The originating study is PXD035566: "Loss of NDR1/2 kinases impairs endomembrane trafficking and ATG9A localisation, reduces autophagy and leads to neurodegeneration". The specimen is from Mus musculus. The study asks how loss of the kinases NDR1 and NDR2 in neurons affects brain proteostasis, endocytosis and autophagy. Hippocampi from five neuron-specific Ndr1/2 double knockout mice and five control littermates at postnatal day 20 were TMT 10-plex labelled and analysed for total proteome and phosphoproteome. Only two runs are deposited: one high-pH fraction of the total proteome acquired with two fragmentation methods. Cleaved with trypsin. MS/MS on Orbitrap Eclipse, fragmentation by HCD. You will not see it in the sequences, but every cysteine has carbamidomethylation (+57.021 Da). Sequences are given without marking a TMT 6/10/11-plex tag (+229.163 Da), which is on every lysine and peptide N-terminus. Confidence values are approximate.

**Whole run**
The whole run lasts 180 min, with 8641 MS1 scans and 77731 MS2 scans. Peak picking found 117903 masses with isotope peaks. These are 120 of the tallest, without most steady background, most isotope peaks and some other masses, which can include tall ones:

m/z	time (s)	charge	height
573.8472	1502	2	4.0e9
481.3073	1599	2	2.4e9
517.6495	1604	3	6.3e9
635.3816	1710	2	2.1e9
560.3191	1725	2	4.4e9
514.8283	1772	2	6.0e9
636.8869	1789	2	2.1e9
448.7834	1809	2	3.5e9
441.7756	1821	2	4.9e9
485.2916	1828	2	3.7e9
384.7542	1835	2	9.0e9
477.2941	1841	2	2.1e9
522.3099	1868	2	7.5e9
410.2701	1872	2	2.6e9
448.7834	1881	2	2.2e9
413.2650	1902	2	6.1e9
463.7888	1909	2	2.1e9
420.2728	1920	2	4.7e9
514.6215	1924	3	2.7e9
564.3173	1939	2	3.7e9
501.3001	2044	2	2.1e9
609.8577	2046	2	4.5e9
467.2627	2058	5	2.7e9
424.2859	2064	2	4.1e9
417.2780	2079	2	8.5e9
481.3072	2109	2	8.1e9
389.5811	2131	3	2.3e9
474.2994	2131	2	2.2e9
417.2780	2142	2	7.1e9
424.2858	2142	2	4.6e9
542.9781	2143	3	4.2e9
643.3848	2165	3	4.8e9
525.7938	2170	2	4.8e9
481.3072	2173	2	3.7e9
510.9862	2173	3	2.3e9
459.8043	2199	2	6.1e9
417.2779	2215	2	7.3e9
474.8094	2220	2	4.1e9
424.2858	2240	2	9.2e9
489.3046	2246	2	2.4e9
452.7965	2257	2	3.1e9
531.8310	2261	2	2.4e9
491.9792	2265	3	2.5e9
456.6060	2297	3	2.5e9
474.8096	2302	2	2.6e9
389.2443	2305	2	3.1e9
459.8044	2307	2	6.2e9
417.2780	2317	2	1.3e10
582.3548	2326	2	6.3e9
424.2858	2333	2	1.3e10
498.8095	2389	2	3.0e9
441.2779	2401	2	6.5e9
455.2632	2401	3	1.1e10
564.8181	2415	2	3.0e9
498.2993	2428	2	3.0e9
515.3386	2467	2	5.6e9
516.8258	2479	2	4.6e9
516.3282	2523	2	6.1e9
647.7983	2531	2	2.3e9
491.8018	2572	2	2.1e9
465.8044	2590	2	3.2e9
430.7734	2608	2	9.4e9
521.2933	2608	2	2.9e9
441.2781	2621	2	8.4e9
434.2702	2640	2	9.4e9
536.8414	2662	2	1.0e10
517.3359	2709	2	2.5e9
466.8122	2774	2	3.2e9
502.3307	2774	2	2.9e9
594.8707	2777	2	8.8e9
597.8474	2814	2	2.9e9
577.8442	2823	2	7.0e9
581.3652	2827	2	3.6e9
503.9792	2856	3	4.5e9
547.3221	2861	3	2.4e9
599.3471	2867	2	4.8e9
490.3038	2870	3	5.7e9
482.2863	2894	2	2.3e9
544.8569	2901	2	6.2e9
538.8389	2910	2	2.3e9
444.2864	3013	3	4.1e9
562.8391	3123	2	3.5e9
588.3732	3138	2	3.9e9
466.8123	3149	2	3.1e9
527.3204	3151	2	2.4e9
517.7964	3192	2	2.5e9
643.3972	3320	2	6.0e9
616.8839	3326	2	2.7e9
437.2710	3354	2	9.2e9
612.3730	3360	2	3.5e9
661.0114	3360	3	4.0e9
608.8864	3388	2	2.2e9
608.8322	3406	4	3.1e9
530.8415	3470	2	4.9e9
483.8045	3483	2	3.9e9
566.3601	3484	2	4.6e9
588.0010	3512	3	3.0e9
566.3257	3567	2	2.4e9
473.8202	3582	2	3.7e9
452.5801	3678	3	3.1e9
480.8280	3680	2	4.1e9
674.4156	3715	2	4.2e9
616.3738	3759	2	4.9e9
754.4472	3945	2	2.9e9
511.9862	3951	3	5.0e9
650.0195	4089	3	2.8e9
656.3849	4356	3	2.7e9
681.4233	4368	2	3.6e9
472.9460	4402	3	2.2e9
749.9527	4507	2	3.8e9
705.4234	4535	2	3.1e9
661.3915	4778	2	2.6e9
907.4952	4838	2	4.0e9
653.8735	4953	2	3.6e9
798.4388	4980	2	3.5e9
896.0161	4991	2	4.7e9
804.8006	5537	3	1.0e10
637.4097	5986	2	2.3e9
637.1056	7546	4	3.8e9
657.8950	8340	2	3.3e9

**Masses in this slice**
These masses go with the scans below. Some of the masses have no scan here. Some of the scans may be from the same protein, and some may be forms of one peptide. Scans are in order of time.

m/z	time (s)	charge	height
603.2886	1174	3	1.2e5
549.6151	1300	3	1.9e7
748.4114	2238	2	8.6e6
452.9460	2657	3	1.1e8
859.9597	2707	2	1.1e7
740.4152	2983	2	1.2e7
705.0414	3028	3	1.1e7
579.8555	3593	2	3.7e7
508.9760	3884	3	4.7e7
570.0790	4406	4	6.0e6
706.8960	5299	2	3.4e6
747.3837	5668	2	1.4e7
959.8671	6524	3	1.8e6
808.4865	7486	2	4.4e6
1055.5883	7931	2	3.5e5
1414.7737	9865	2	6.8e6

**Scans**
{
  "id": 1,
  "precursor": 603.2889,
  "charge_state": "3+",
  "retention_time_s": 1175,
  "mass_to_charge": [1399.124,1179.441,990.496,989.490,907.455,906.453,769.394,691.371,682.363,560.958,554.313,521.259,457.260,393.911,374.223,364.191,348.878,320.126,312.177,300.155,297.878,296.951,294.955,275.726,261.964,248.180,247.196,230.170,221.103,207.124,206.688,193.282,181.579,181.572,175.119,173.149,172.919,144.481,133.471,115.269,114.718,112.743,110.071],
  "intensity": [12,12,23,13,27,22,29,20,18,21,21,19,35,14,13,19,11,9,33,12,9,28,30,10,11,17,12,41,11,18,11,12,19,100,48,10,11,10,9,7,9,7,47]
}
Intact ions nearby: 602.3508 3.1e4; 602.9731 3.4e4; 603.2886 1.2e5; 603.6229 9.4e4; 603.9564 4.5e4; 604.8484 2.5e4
Marked peaks: [(175.119, "y1 +R"), (312.177, "y2 +H"), (682.363, "y5 +QLE"), (769.394, "y6 +S"), (906.453, "y7 +H"), (374.223, "b2 +SG"), (521.259, "b3 +M(+15.99)"), (989.490, "y8-CH4SO"), (457.260, "b3-CH4SO"), (554.313, "b4-CH4SO"), (691.371, "b5-CH4SO"), (110.071, "imm H"), (230.170, "tag ion")]
Top hit: SGM(+15.99)PHM(+15.99)HSQLEHR (confidence 0.99)
Source protein: Eukaryotic translation initiation factor 4E transporter (Eif4enif1, Q9EST3)

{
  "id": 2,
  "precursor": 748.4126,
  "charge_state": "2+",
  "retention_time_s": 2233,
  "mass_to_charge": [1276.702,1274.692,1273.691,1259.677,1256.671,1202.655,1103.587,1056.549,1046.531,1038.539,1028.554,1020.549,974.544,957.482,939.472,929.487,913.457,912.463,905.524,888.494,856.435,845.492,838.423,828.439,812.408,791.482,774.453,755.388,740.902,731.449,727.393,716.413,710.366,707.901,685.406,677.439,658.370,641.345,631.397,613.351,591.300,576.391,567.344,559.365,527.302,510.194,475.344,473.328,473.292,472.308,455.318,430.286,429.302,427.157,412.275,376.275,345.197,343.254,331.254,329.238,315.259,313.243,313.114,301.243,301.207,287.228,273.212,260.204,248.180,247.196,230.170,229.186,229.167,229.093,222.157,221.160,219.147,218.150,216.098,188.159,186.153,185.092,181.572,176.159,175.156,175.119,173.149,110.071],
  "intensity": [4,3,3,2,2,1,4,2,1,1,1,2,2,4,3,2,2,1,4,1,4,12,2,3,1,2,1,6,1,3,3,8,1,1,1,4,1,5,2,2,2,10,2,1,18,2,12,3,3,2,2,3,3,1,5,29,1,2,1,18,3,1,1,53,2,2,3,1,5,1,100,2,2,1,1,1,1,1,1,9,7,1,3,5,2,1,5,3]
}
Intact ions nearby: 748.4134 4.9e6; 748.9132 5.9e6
Marked peaks: [(376.275, "y1 +K"), (475.344, "y2 +V"), (576.391, "y3 +T"), (677.439, "y4 +T"), (791.482, "y5 +N"), (905.524, "y6 +N"), (1020.549, "y7 +D"), (329.238, "b1 +V"), (591.300, "b3 +M(+15.99)D"), (559.365, "y3-NH3"), (774.453, "y5-NH3"), (888.494, "y6-NH3"), (1103.587, "y8-CH4SO"), (412.275, "b2-CH4SO"), (527.302, "b3-CH4SO"), (641.345, "b4-CH4SO"), (755.388, "b5-CH4SO"), (856.435, "b6-CH4SO"), (957.482, "b7-CH4SO"), (1056.549, "b8-CH4SO"), (301.243, "a1"), (716.413, "precursor-CH4SO²⁺"), (230.170, "tag ion")]
Top hit: VM(+15.99)DNNTTVK (confidence 0.99)
Source protein: Protein Shroom2 (Shroom2, A2ALU4)

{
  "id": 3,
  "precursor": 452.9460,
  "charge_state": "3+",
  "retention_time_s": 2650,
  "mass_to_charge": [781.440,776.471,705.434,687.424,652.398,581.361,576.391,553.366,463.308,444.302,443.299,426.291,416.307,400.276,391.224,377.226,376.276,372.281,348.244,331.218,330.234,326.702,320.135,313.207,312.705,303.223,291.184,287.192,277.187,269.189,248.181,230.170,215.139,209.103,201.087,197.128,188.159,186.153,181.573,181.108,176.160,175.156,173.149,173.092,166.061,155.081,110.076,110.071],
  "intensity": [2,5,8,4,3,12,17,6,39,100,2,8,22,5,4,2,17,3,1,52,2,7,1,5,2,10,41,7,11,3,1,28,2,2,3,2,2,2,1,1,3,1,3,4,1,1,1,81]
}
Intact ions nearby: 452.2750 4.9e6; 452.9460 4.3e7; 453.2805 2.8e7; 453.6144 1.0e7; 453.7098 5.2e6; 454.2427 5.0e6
Marked peaks: [(376.276, "y1 +K"), (463.308, "y2 +S"), (576.391, "y3 +L"), (705.434, "y4 +E"), (776.471, "y5 +A"), (331.218, "b1 +T"), (444.302, "b2 +I"), (581.361, "b3 +H"), (291.184, "b3²⁺"), (652.398, "b4 +A"), (326.702, "b4²⁺"), (781.440, "b5 +E"), (391.224, "b5²⁺"), (687.424, "y4-H2O"), (426.291, "b2-H2O"), (303.223, "a1"), (416.307, "a2"), (553.366, "a3"), (173.092, "AE-CO internal"), (181.108, "HA-CO internal"), (201.087, "AE internal"), (209.103, "HA internal"), (110.071, "imm H"), (230.170, "tag ion")]
Top hit: TIHAELSK (confidence 0.99)
Source protein: Peptidyl-prolyl cis-trans isomerase FKBP8 (Fkbp8, O35465)

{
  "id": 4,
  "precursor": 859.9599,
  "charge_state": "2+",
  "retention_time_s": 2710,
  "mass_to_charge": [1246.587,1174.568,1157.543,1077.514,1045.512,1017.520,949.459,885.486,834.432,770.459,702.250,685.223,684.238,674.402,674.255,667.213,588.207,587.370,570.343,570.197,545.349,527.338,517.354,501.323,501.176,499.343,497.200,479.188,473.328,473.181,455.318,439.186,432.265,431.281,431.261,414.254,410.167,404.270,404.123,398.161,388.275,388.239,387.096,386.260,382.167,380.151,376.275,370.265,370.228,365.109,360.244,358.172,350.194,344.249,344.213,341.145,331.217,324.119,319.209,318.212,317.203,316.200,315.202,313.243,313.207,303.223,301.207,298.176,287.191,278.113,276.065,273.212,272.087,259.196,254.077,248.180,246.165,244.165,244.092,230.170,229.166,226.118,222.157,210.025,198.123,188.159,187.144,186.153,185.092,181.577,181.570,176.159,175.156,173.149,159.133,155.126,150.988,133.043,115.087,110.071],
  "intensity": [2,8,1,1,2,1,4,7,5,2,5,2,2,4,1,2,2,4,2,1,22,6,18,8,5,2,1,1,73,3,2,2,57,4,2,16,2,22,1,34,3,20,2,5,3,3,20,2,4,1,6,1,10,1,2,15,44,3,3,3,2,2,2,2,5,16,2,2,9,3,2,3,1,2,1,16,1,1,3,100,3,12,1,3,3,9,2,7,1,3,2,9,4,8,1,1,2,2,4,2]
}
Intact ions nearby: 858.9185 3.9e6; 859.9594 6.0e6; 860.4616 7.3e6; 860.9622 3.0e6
Marked peaks: nothing assigned
Top hit: unidentified

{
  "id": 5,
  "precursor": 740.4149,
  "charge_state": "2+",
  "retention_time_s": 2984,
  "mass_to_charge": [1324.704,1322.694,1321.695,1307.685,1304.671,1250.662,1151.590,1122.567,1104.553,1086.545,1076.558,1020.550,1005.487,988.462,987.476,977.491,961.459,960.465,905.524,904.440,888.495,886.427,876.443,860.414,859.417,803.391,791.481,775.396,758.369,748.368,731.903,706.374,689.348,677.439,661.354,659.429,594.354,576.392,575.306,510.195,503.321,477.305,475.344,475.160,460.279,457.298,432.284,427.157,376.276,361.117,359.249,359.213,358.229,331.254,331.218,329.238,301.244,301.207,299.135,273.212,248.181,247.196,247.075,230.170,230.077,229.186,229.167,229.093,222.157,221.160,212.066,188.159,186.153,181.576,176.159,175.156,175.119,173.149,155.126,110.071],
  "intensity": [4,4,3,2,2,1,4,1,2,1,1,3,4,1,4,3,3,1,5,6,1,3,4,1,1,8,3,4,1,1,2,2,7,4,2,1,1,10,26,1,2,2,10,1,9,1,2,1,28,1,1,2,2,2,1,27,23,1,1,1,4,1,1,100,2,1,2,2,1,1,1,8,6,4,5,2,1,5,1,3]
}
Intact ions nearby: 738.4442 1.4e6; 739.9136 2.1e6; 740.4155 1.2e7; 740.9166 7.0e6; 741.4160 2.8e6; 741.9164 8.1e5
Relative to scan 2, the neutral mass is about 16.00 Da lighter. The peaks in common include scan 2's b1, y1, y2, y3, y4, y5, y6 and y7. Moved by the same mass: that scan's b3 to 575.306.
Marked peaks: [(376.276, "y1 +K"), (475.344, "y2 +V"), (576.392, "y3 +T"), (677.439, "y4 +T"), (791.481, "y5 +N"), (905.524, "y6 +N"), (1020.550, "y7 +D"), (1151.590, "y8 +M"), (329.238, "b1 +V"), (460.279, "b2 +M"), (575.306, "b3 +D"), (689.348, "b4 +N"), (803.391, "b5 +N"), (904.440, "b6 +T"), (1005.487, "b7 +T"), (1104.553, "b8 +V"), (359.249, "y1-NH3"), (659.429, "y4-H2O"), (888.495, "y6-NH3"), (886.427, "b6-H2O"), (987.476, "b7-H2O"), (988.462, "b7-NH3"), (1086.545, "b8-H2O"), (301.244, "a1"), (432.284, "a2"), (661.354, "a4"), (775.396, "a5"), (876.443, "a6"), (977.491, "a7"), (1076.558, "a8"), (731.903, "precursor-NH3²⁺"), (229.093, "NN internal"), (230.077, "DN internal"), (247.075, "MD internal"), (361.117, "MDN internal"), (475.160, "MDNN internal"), (230.170, "tag ion")]
Top hit: VMDNNTTVK (confidence 0.99)
Source protein: Protein Shroom2 (Shroom2, A2ALU4)

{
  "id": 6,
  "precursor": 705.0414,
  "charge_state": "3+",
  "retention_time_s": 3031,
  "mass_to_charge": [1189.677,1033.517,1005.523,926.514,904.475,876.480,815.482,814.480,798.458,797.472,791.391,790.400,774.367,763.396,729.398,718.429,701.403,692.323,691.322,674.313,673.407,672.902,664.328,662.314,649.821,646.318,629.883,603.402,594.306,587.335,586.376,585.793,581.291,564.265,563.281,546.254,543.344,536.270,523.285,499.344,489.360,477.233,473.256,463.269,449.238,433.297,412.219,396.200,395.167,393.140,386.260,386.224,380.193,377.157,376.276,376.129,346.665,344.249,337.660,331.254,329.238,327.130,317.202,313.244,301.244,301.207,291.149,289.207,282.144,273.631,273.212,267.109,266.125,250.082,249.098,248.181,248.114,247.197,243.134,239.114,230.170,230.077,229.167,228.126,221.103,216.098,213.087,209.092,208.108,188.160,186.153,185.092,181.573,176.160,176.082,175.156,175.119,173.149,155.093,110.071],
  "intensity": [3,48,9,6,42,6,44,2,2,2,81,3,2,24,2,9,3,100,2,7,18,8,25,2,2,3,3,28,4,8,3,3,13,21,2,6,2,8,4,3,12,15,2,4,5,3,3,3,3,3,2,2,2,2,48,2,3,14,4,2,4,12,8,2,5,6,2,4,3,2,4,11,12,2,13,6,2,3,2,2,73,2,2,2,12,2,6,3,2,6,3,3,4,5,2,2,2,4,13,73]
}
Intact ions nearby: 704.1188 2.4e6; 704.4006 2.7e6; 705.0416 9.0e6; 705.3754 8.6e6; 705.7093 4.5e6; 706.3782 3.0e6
Marked peaks: [(376.276, "y1 +K"), (489.360, "y2 +I"), (603.402, "y3 +N"), (718.429, "y4 +D"), (815.482, "y5 +P"), (317.202, "b1 +S"), (477.233, "b2 +C"), (564.265, "b3 +S"), (692.323, "b4 +Q"), (791.391, "b5 +V"), (904.475, "b6 +L"), (1033.517, "b7 +E"), (585.793, "b8²⁺ +H"), (649.821, "b9²⁺ +Q"), (586.376, "y3-NH3"), (701.403, "y4-NH3"), (797.472, "y5-H2O"), (798.458, "y5-NH3"), (926.514, "y6-NH3"), (463.269, "y6-H2O²⁺"), (546.254, "b3-H2O"), (674.313, "b4-H2O"), (774.367, "b5-NH3"), (289.207, "a1"), (449.238, "a2"), (536.270, "a3"), (664.328, "a4"), (763.396, "a5"), (876.480, "a6"), (1005.523, "a7"), (185.092, "PD-CO internal"), (213.087, "PD internal"), (216.098, "SQ internal"), (230.077, "DN internal"), (239.114, "EH-CO internal"), (243.134, "LE internal"), (249.098, "EH-H2O internal"), (266.125, "HQ internal"), (267.109, "EH internal"), (327.130, "PDN internal"), (376.129, "CSQ internal"), (377.157, "EHQ-H2O internal"), (380.193, "LEH internal"), (395.167, "EHQ internal"), (110.071, "imm H"), (230.170, "tag ion")]
Top hit: SCSQVLEHQPDNIK (confidence 0.99)
Source protein: Peptidyl-prolyl cis-trans isomerase FKBP8 (Fkbp8, O35465)

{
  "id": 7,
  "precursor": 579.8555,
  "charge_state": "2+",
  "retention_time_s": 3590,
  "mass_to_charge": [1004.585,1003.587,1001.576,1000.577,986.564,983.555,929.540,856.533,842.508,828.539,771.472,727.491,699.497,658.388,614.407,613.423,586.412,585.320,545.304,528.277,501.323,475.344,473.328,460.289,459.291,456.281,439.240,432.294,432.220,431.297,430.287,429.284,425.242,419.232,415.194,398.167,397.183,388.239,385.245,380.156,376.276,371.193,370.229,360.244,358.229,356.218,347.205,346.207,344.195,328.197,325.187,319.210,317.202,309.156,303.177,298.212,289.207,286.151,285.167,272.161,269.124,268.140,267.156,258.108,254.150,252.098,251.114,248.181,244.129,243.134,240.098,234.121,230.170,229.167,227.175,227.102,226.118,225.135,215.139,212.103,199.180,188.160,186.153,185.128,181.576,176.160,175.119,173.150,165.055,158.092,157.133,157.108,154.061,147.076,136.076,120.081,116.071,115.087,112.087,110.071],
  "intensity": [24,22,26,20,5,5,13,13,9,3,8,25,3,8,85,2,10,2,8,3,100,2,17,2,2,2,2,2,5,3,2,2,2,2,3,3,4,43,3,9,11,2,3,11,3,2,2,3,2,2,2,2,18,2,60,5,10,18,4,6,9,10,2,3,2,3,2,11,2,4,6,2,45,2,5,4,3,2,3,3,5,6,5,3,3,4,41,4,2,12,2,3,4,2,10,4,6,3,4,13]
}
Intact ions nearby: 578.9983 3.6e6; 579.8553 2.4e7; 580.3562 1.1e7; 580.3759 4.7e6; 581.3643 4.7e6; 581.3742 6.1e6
Marked peaks: [(175.119, "y1 +R"), (303.177, "y2 +Q"), (432.220, "y3 +E"), (545.304, "y4 +I"), (658.388, "y5 +I"), (771.472, "y6 +L"), (842.508, "y7 +A"), (317.202, "b1 +S"), (388.239, "b2 +A"), (501.323, "b3 +L"), (614.407, "b4 +I"), (727.491, "b5 +I"), (856.533, "b6 +E"), (157.108, "y1-H2O"), (158.092, "y1-NH3"), (285.167, "y2-H2O"), (286.151, "y2-NH3"), (415.194, "y3-NH3"), (528.277, "y4-NH3"), (370.229, "b2-H2O"), (289.207, "a1"), (360.244, "a2"), (473.328, "a3"), (586.412, "a4"), (699.497, "a5"), (828.539, "a6"), (157.133, "AL-CO internal"), (185.128, "AL internal"), (199.180, "LI-CO internal"), (215.139, "IE-CO internal"), (227.175, "LI internal"), (240.098, "EQ-H2O internal"), (243.134, "IE internal"), (258.108, "EQ internal"), (298.212, "ALI internal"), (356.218, "IIE internal"), (371.193, "IEQ internal"), (112.087, "imm R-NH3"), (230.170, "tag ion")]
Top hit: SALIIEQR (confidence 0.99)
Source protein: Protein Shroom2 (Shroom2, A2ALU4) (or a close relative)

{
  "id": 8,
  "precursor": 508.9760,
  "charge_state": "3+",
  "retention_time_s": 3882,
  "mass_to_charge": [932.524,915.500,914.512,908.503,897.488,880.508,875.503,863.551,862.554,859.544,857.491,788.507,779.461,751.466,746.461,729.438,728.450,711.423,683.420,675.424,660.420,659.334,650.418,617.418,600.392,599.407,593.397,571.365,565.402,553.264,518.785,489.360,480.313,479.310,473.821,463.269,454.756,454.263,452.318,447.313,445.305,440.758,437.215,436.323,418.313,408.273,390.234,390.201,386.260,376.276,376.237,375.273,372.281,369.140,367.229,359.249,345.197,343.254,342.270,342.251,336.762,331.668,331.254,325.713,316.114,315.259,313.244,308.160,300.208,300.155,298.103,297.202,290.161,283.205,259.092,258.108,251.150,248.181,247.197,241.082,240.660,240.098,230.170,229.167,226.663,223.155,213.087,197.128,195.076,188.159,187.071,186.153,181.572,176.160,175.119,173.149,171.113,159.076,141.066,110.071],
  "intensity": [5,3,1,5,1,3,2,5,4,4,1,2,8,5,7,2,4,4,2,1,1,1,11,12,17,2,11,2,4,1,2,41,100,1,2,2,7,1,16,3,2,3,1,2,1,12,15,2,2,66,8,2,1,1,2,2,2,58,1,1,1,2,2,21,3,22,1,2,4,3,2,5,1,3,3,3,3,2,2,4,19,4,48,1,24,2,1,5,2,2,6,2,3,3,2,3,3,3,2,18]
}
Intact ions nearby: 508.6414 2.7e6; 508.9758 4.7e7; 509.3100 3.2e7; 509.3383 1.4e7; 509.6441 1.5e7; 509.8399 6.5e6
Marked peaks: [(376.276, "y1 +K"), (489.360, "y2 +L"), (617.418, "y3 +Q"), (746.461, "y4 +E"), (875.503, "y5 +E"), (932.524, "y6 +G"), (343.254, "b1 +I"), (480.313, "b2 +H"), (240.660, "b2²⁺"), (593.397, "b3 +L"), (297.202, "b3²⁺"), (650.418, "b4 +G"), (325.713, "b4²⁺"), (779.461, "b5 +E"), (390.234, "b5²⁺"), (908.503, "b6 +E"), (454.756, "b6²⁺"), (518.785, "b7²⁺ +Q"), (359.249, "y1-NH3"), (599.407, "y3-H2O"), (600.392, "y3-NH3"), (728.450, "y4-H2O"), (729.438, "y4-NH3"), (857.491, "y5-H2O"), (914.512, "y6-H2O"), (915.500, "y6-NH3"), (315.259, "a1"), (452.318, "a2"), (565.402, "a3"), (751.466, "a5"), (880.508, "a6"), (159.076, "GE-CO internal"), (171.113, "LG internal"), (187.071, "GE internal"), (223.155, "HL-CO internal"), (240.098, "EQ-H2O internal"), (241.082, "EE-H2O internal"), (251.150, "HL internal"), (258.108, "EQ internal"), (259.092, "EE internal"), (298.103, "GEE-H2O internal"), (300.155, "LGE internal"), (316.114, "GEE internal"), (437.215, "HLGE internal"), (110.071, "imm H"), (230.170, "tag ion")]
Top hit: IHLGEEQLK (confidence 0.99)
Source protein: Protein Shroom2 (Shroom2, A2ALU4)

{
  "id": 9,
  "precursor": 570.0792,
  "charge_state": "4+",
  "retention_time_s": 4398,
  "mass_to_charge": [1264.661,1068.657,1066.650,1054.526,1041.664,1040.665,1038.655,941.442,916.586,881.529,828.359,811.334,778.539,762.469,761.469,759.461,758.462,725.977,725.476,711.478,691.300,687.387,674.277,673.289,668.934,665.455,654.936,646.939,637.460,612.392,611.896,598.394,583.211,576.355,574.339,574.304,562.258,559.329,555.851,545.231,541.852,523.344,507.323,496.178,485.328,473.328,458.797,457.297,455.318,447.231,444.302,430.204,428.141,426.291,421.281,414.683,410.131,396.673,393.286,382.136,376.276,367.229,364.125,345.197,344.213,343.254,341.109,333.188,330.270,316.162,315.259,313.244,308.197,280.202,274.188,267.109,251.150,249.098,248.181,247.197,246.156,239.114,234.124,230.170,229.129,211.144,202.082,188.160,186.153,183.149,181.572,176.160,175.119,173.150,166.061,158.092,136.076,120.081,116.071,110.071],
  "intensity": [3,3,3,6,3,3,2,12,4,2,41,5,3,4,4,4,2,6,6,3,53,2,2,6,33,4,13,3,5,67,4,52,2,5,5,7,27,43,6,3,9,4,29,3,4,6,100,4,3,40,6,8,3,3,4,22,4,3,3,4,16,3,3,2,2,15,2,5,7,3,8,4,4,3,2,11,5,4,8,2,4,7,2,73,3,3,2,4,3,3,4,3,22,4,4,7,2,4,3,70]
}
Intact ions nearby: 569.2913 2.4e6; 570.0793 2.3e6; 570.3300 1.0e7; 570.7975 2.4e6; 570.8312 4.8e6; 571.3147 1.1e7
Marked peaks: [(175.119, "y1 +R"), (246.156, "y2 +A"), (333.188, "y3 +S"), (447.231, "y4 +N"), (562.258, "y5 +D"), (691.300, "y6 +E"), (828.359, "y7 +H"), (414.683, "y7²⁺"), (941.442, "y8 +I"), (1054.526, "y9 +L"), (1264.661, "y11 +PL"), (343.254, "b1 +L"), (444.302, "b2 +T"), (559.329, "b3 +D"), (916.586, "b4 +K"), (458.797, "b4²⁺"), (507.323, "b5²⁺ +P"), (555.851, "b6²⁺ +P"), (612.392, "b7²⁺ +L"), (668.934, "b8²⁺ +L"), (725.476, "b9²⁺ +I"), (158.092, "y1-NH3"), (229.129, "y2-NH3"), (316.162, "y3-NH3"), (430.204, "y4-NH3"), (545.231, "y5-NH3"), (673.289, "y6-H2O"), (674.277, "y6-NH3"), (811.334, "y7-NH3"), (426.291, "b2-H2O"), (315.259, "a1"), (183.149, "PL-CO internal"), (202.082, "NS internal"), (211.144, "PL internal"), (239.114, "HE-CO internal"), (249.098, "HE-H2O internal"), (251.150, "IH internal"), (267.109, "HE internal"), (308.197, "PPL internal"), (364.125, "HED-H2O internal"), (382.136, "HED internal"), (421.281, "PPLL internal"), (455.318, "KP internal"), (496.178, "HEDN internal"), (574.339, "TDK internal"), (665.455, "KPPL internal"), (110.071, "imm H"), (230.170, "tag ion"), (725.977, "b9²⁺ iso1")]
Top hit: LTDKPPLLIHEDNSAR (confidence 0.99)
Source protein: Protein Shroom2 (Shroom2, A2ALU4)

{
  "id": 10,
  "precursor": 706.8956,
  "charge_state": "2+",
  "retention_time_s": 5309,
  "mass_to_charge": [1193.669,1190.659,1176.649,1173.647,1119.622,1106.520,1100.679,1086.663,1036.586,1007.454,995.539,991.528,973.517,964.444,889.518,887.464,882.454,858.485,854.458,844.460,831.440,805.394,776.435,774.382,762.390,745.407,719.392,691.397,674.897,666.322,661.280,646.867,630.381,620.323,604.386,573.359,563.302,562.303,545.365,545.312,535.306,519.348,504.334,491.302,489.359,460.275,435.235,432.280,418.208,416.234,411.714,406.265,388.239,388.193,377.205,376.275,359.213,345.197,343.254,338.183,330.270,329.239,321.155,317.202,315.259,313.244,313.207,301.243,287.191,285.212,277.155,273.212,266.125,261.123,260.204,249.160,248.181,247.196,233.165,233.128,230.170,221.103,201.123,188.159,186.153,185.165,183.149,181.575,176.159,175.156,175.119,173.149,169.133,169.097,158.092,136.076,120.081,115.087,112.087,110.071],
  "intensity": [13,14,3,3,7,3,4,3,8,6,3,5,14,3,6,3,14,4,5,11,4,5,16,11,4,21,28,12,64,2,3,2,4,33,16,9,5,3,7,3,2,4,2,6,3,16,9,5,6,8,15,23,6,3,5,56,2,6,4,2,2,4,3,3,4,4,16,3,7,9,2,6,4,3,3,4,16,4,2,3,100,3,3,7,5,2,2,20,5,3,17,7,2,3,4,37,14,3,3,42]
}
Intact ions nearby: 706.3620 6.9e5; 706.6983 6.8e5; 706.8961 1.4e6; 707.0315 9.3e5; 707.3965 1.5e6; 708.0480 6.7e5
Marked peaks: [(376.275, "y1 +K"), (491.302, "y2 +D"), (604.386, "y3 +L"), (776.435, "y5 +GD"), (889.518, "y6 +I"), (1036.586, "y7 +F"), (377.205, "b1 +M(+15.99)"), (460.275, "b2-CH4SO"), (573.359, "b3-CH4SO"), (630.381, "b4-CH4SO"), (745.407, "b5-CH4SO"), (858.485, "b6-CH4SO"), (973.517, "b7-CH4SO"), (674.897, "precursor-CH4SO²⁺"), (120.081, "imm F"), (230.170, "tag ion")]
Top hit: M(+15.99)FIGDLDK (confidence 0.90)
Source protein: Protein Shroom2 (Shroom2, A2ALU4) (or a close relative)

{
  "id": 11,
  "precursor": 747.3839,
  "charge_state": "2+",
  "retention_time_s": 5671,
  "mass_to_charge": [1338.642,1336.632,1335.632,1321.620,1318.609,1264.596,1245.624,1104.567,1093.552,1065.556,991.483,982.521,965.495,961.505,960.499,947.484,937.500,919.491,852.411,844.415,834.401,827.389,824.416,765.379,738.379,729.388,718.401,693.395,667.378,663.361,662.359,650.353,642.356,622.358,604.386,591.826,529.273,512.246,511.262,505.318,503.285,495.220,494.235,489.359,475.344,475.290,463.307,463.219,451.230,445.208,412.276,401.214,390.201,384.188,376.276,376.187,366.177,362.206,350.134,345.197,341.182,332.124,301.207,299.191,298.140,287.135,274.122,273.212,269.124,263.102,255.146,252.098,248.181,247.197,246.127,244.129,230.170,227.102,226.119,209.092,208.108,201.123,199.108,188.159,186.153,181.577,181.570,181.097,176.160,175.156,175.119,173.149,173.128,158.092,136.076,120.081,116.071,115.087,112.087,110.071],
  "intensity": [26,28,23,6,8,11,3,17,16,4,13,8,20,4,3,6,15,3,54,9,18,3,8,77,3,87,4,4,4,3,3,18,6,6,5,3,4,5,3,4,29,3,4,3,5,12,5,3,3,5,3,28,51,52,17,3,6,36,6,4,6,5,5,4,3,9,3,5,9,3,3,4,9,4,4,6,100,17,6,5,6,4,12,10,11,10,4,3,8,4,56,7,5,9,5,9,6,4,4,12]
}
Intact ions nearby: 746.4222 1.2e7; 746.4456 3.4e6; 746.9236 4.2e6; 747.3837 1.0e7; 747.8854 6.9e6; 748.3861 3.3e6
Marked peaks: [(175.119, "y1 +R"), (401.214, "y3 +PE"), (529.273, "y4 +Q"), (642.356, "y5 +L"), (729.388, "y6 +S"), (844.415, "y7 +D"), (991.483, "y8 +F"), (1104.567, "y9 +L"), (390.201, "b1 +C"), (503.285, "b2 +L"), (650.353, "b3 +F"), (765.379, "b4 +D"), (852.411, "b5 +S"), (965.495, "b6 +L"), (1093.552, "b7 +Q"), (158.092, "y1-NH3"), (287.135, "y2-NH3"), (384.188, "y3-NH3"), (511.262, "y4-H2O"), (512.246, "y4-NH3"), (827.389, "y7-NH3"), (834.401, "b5-H2O"), (947.484, "b6-H2O"), (362.206, "a1"), (475.290, "a2"), (622.358, "a3"), (824.416, "a5"), (937.500, "a6"), (1065.556, "a7"), (738.379, "precursor-H2O²⁺"), (173.128, "SL-CO internal"), (199.108, "PE-CO internal"), (201.123, "SL internal"), (209.092, "PE-H2O internal"), (226.119, "QP internal"), (227.102, "PE internal"), (263.102, "FD internal"), (332.124, "FDS-H2O internal"), (350.134, "FDS internal"), (376.187, "LFD internal"), (463.219, "LFDS internal"), (112.087, "imm R-NH3"), (120.081, "imm F"), (230.170, "tag ion")]
Top hit: CLFDSLQPER (confidence 0.99)
Source protein: Protein Shroom2 (Shroom2, A2ALU4)

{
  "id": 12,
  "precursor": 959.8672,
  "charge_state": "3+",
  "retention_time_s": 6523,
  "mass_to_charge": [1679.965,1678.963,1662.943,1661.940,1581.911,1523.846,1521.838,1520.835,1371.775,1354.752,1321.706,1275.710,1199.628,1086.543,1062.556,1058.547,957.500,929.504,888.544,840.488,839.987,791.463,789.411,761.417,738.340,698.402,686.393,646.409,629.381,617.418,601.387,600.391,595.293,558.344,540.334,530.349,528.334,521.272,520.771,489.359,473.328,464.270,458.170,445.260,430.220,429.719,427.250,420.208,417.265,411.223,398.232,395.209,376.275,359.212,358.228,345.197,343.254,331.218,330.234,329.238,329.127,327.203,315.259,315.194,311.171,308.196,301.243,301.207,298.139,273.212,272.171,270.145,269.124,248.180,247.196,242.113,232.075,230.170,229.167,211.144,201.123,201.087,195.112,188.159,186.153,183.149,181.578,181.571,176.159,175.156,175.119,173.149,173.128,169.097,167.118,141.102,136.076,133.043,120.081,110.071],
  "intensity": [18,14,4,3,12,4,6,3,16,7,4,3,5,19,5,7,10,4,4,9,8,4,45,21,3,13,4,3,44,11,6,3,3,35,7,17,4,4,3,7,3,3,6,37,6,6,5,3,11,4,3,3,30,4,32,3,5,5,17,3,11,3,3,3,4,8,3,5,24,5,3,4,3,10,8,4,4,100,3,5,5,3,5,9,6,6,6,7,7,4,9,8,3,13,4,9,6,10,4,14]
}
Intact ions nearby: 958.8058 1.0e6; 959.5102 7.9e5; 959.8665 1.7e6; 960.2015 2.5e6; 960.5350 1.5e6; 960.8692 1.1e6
Marked peaks: [(376.275, "y1 +K"), (489.359, "y2 +I"), (617.418, "y3 +Q"), (888.544, "y5 +RD"), (1371.775, "y10"), (686.393, "y10²⁺"), (1581.911, "y12 +PL"), (791.463, "y12²⁺"), (1678.963, "y13 +P"), (839.987, "y13²⁺"), (358.228, "b1 +Q"), (445.260, "b2 +S"), (558.344, "b3 +L"), (629.381, "b4 +A"), (789.411, "b5 +C"), (957.500, "b7 +PA"), (1086.543, "b8 +E"), (1199.628, "b9 +L"), (600.391, "y3-NH3"), (1354.752, "y10-NH3"), (1661.940, "y13-NH3"), (427.250, "b2-H2O"), (540.334, "b3-H2O"), (330.234, "a1"), (417.265, "a2"), (530.349, "a3"), (601.387, "a4"), (761.417, "a5"), (929.504, "a7"), (1058.547, "a8"), (141.102, "PA-CO internal"), (167.118, "PP-CO internal"), (169.097, "PA internal"), (173.128, "SL-CO internal"), (183.149, "LP-CO internal"), (195.112, "PP internal"), (201.087, "AE internal"), (201.123, "SL internal"), (211.144, "LP internal"), (232.075, "AC internal"), (242.113, "PSG internal"), (298.139, "PAE internal"), (308.196, "LPP internal"), (329.127, "ACP internal"), (411.223, "PAEL internal"), (458.170, "CPAE internal"), (133.043, "imm C(cam)"), (230.170, "tag ion"), (840.488, "y13²⁺ iso1"), (1662.943, "y13-NH3 iso1"), (1679.965, "y13 iso1")]
Top hit: QSLACPAELPPLPSGLERDQIK (confidence 0.99)
Source protein: Protein Shroom2 (Shroom2, A2ALU4)

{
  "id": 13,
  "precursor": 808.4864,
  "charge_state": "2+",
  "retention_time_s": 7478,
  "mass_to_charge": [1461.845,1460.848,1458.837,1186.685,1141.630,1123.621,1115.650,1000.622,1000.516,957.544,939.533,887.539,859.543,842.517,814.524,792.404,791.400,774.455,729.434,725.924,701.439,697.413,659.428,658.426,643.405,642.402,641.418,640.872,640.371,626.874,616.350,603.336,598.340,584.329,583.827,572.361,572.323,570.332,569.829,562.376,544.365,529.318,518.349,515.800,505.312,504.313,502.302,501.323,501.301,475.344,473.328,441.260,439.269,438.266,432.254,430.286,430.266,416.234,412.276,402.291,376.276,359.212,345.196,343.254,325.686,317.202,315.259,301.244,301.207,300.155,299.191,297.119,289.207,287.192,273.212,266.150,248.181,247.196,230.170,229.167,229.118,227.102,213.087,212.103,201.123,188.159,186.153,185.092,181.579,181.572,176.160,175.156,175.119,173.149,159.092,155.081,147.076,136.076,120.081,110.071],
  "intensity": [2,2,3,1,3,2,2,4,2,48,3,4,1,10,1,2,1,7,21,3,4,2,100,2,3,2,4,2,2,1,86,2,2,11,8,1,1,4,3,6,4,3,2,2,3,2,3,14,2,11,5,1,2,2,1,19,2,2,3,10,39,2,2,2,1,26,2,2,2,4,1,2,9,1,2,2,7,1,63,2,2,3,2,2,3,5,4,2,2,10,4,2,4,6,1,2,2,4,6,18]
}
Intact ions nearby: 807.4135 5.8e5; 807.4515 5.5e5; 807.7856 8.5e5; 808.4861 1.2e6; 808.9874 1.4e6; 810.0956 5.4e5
Marked peaks: [(376.276, "y1 +K"), (475.344, "y2 +V"), (562.376, "y3 +S"), (659.428, "y4 +P"), (774.455, "y5 +D"), (887.539, "y6 +L"), (1000.622, "y7 +I"), (1115.650, "y8 +D"), (1186.685, "y9 +A"), (317.202, "b1 +S"), (430.286, "b2 +L"), (501.323, "b3 +A"), (616.350, "b4 +D"), (729.434, "b5 +I"), (842.517, "b6 +L"), (957.544, "b7 +D"), (1141.630, "b9 +PS"), (544.365, "y3-H2O"), (641.418, "y4-H2O"), (642.402, "y4-NH3"), (412.276, "b2-H2O"), (598.340, "b4-H2O"), (939.533, "b7-H2O"), (1123.621, "b9-H2O"), (289.207, "a1"), (402.291, "a2"), (473.328, "a3"), (701.439, "a5"), (814.524, "a6"), (185.092, "PS internal"), (201.123, "DI-CO internal"), (213.087, "DP internal"), (229.118, "DI internal"), (300.155, "LAD internal"), (230.170, "tag ion")]
Top hit: SLADILDPSVK (confidence 0.99)
Source protein: Protein Shroom2 (Shroom2, A2ALU4)

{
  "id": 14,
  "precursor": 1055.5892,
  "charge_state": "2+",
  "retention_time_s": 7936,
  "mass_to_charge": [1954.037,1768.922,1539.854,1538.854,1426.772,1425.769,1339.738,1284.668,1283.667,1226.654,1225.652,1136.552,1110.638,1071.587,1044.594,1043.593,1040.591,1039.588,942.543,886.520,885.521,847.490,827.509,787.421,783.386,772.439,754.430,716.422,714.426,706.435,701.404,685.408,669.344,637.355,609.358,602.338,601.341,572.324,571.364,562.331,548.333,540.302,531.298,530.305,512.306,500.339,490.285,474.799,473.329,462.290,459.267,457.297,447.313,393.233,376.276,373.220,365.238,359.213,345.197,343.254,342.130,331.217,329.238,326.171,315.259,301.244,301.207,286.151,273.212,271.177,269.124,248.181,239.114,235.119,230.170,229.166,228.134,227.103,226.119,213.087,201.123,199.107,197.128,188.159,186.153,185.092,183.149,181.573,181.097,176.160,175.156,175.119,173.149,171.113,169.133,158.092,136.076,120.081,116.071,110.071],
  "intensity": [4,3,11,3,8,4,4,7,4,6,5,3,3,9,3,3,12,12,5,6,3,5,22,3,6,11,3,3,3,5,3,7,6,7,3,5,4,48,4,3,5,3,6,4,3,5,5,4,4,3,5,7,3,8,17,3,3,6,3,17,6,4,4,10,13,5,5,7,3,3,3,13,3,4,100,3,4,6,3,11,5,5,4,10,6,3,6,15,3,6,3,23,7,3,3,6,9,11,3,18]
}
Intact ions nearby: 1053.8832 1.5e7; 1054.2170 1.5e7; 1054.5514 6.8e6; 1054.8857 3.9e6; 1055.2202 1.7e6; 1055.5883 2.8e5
Marked peaks: [(175.119, "y1 +R"), (459.267, "y4 +GVQ"), (530.305, "y5 +A"), (601.341, "y6 +A"), (714.426, "y7 +L"), (827.509, "y8 +L"), (1039.588, "y10 +PD"), (1225.652, "y12 +GE"), (1425.769, "y14 +SL"), (1538.854, "y15 +I"), (343.254, "b1 +L"), (457.297, "b2 +N"), (572.324, "b3 +D"), (685.408, "b4 +I"), (772.439, "b5 +S"), (885.521, "b6 +L"), (942.543, "b7 +G"), (1071.587, "b8 +E"), (1283.667, "b10 +PD"), (158.092, "y1-NH3"), (286.151, "y2-NH3"), (754.430, "b5-H2O"), (315.259, "a1"), (1043.593, "a8"), (228.134, "AGV internal"), (326.171, "PDL internal"), (342.130, "EPD internal"), (230.170, "tag ion"), (1040.591, "y10 iso1"), (1044.594, "a8 iso1"), (1226.654, "y12 iso1")]
Top hit: LNDISLGEPDLLAAGVQR (confidence 0.99)
Source protein: Docking protein 6 (Dok6, Q2MHE5)

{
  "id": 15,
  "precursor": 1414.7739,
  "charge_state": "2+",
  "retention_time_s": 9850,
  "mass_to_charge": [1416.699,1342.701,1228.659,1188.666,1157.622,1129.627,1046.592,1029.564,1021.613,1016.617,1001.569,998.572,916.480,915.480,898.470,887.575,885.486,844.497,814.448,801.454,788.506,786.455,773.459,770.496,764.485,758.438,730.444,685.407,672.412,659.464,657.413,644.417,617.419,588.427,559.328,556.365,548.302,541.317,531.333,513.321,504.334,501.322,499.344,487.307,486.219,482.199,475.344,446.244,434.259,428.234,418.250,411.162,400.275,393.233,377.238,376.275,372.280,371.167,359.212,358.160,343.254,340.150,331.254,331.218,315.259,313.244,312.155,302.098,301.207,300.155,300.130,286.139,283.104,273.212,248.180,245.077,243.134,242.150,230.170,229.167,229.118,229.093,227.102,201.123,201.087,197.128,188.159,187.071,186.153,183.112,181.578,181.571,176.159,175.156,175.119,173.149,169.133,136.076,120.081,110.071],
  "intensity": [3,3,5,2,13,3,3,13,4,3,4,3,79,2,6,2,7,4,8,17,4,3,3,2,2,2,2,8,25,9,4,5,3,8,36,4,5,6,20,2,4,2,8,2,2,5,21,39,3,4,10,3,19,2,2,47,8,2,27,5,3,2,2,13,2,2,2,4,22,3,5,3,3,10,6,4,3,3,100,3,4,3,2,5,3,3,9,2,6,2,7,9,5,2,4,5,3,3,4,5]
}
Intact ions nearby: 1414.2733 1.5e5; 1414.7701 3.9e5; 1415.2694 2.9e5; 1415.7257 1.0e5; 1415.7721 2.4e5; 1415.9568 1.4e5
Marked peaks: [(376.275, "y1 +K"), (475.344, "y2 +V"), (588.427, "y3 +I"), (659.464, "y4 +A"), (788.506, "y5 +E"), (887.575, "y6 +V"), (1016.617, "y7 +E"), (1188.666, "y9 +GD"), (359.212, "b1 +E"), (446.244, "b2 +S"), (559.328, "b3 +L"), (672.412, "b4 +L"), (801.454, "b5 +E"), (916.480, "b6 +D"), (1029.564, "b7 +I"), (1157.622, "b8 +Q"), (1228.659, "b9 +A"), (1342.701, "b10 +N"), (770.496, "y5-H2O"), (428.234, "b2-H2O"), (541.317, "b3-H2O"), (898.470, "b6-H2O"), (331.218, "a1"), (418.250, "a2"), (531.333, "a3"), (644.417, "a4"), (773.459, "a5"), (1001.569, "a7"), (1129.627, "a8"), (183.112, "SL-H2O internal"), (201.087, "EA internal"), (201.123, "SL internal"), (229.093, "NN internal"), (229.118, "DI internal"), (242.150, "IQ internal"), (243.134, "LE internal"), (245.077, "ED internal"), (286.139, "LGD internal"), (300.130, "ANN internal"), (300.155, "VEA internal"), (302.098, "GDE internal"), (340.150, "LED-H2O internal"), (358.160, "LED internal"), (371.167, "ANNA internal"), (486.219, "EDIQ internal"), (230.170, "tag ion")]
Top hit: ESLLEDIQANNALGDEVEAIVK (confidence 0.99)
Source protein: Protein Shroom2 (Shroom2, A2ALU4)

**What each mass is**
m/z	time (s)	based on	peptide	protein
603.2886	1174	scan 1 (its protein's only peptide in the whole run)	SGM(+15.99)PHM(+15.99)HSQLEHR	Eif4enif1 (rests on one peptide)
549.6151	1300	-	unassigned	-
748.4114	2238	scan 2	VM(+15.99)DNNTTVK	Shroom2
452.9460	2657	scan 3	TIHAELSK	Fkbp8
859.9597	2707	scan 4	unassigned	-
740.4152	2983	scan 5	VMDNNTTVK	Shroom2
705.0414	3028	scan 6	SCSQVLEHQPDNIK	Fkbp8
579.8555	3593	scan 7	SALIIEQR	Shroom2 (or a close relative)
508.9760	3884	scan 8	IHLGEEQLK	Shroom2
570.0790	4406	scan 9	LTDKPPLLIHEDNSAR	Shroom2
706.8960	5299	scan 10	M(+15.99)FIGDLDK	Shroom2 (or a close relative)
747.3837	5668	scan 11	CLFDSLQPER	Shroom2
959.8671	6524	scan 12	QSLACPAELPPLPSGLERDQIK	Shroom2
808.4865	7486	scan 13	SLADILDPSVK	Shroom2
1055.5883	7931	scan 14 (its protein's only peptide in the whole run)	LNDISLGEPDLLAAGVQR	Dok6 (rests on one peptide)
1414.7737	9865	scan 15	ESLLEDIQANNALGDEVEAIVK	Shroom2

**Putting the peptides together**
- Scans 2, 5, 7, 8, 9, 10, 11, 12, 13 and 15: 9 peptides of Protein Shroom2 (Shroom2, A2ALU4). These scans cover residues 1051-1066, 1070-1078, 1097-1118, 1197-1207, 1321-1342, 1355-1362, 1448-1455 and 1461-1479 of its 1481 residues. 2 of the peptides could also come from a close relative.
- Scans 3 and 6: 2 peptides of Peptidyl-prolyl cis-trans isomerase FKBP8 (Fkbp8, O35465). These scans cover residues 284-297 and 331-338 of its 402 residues.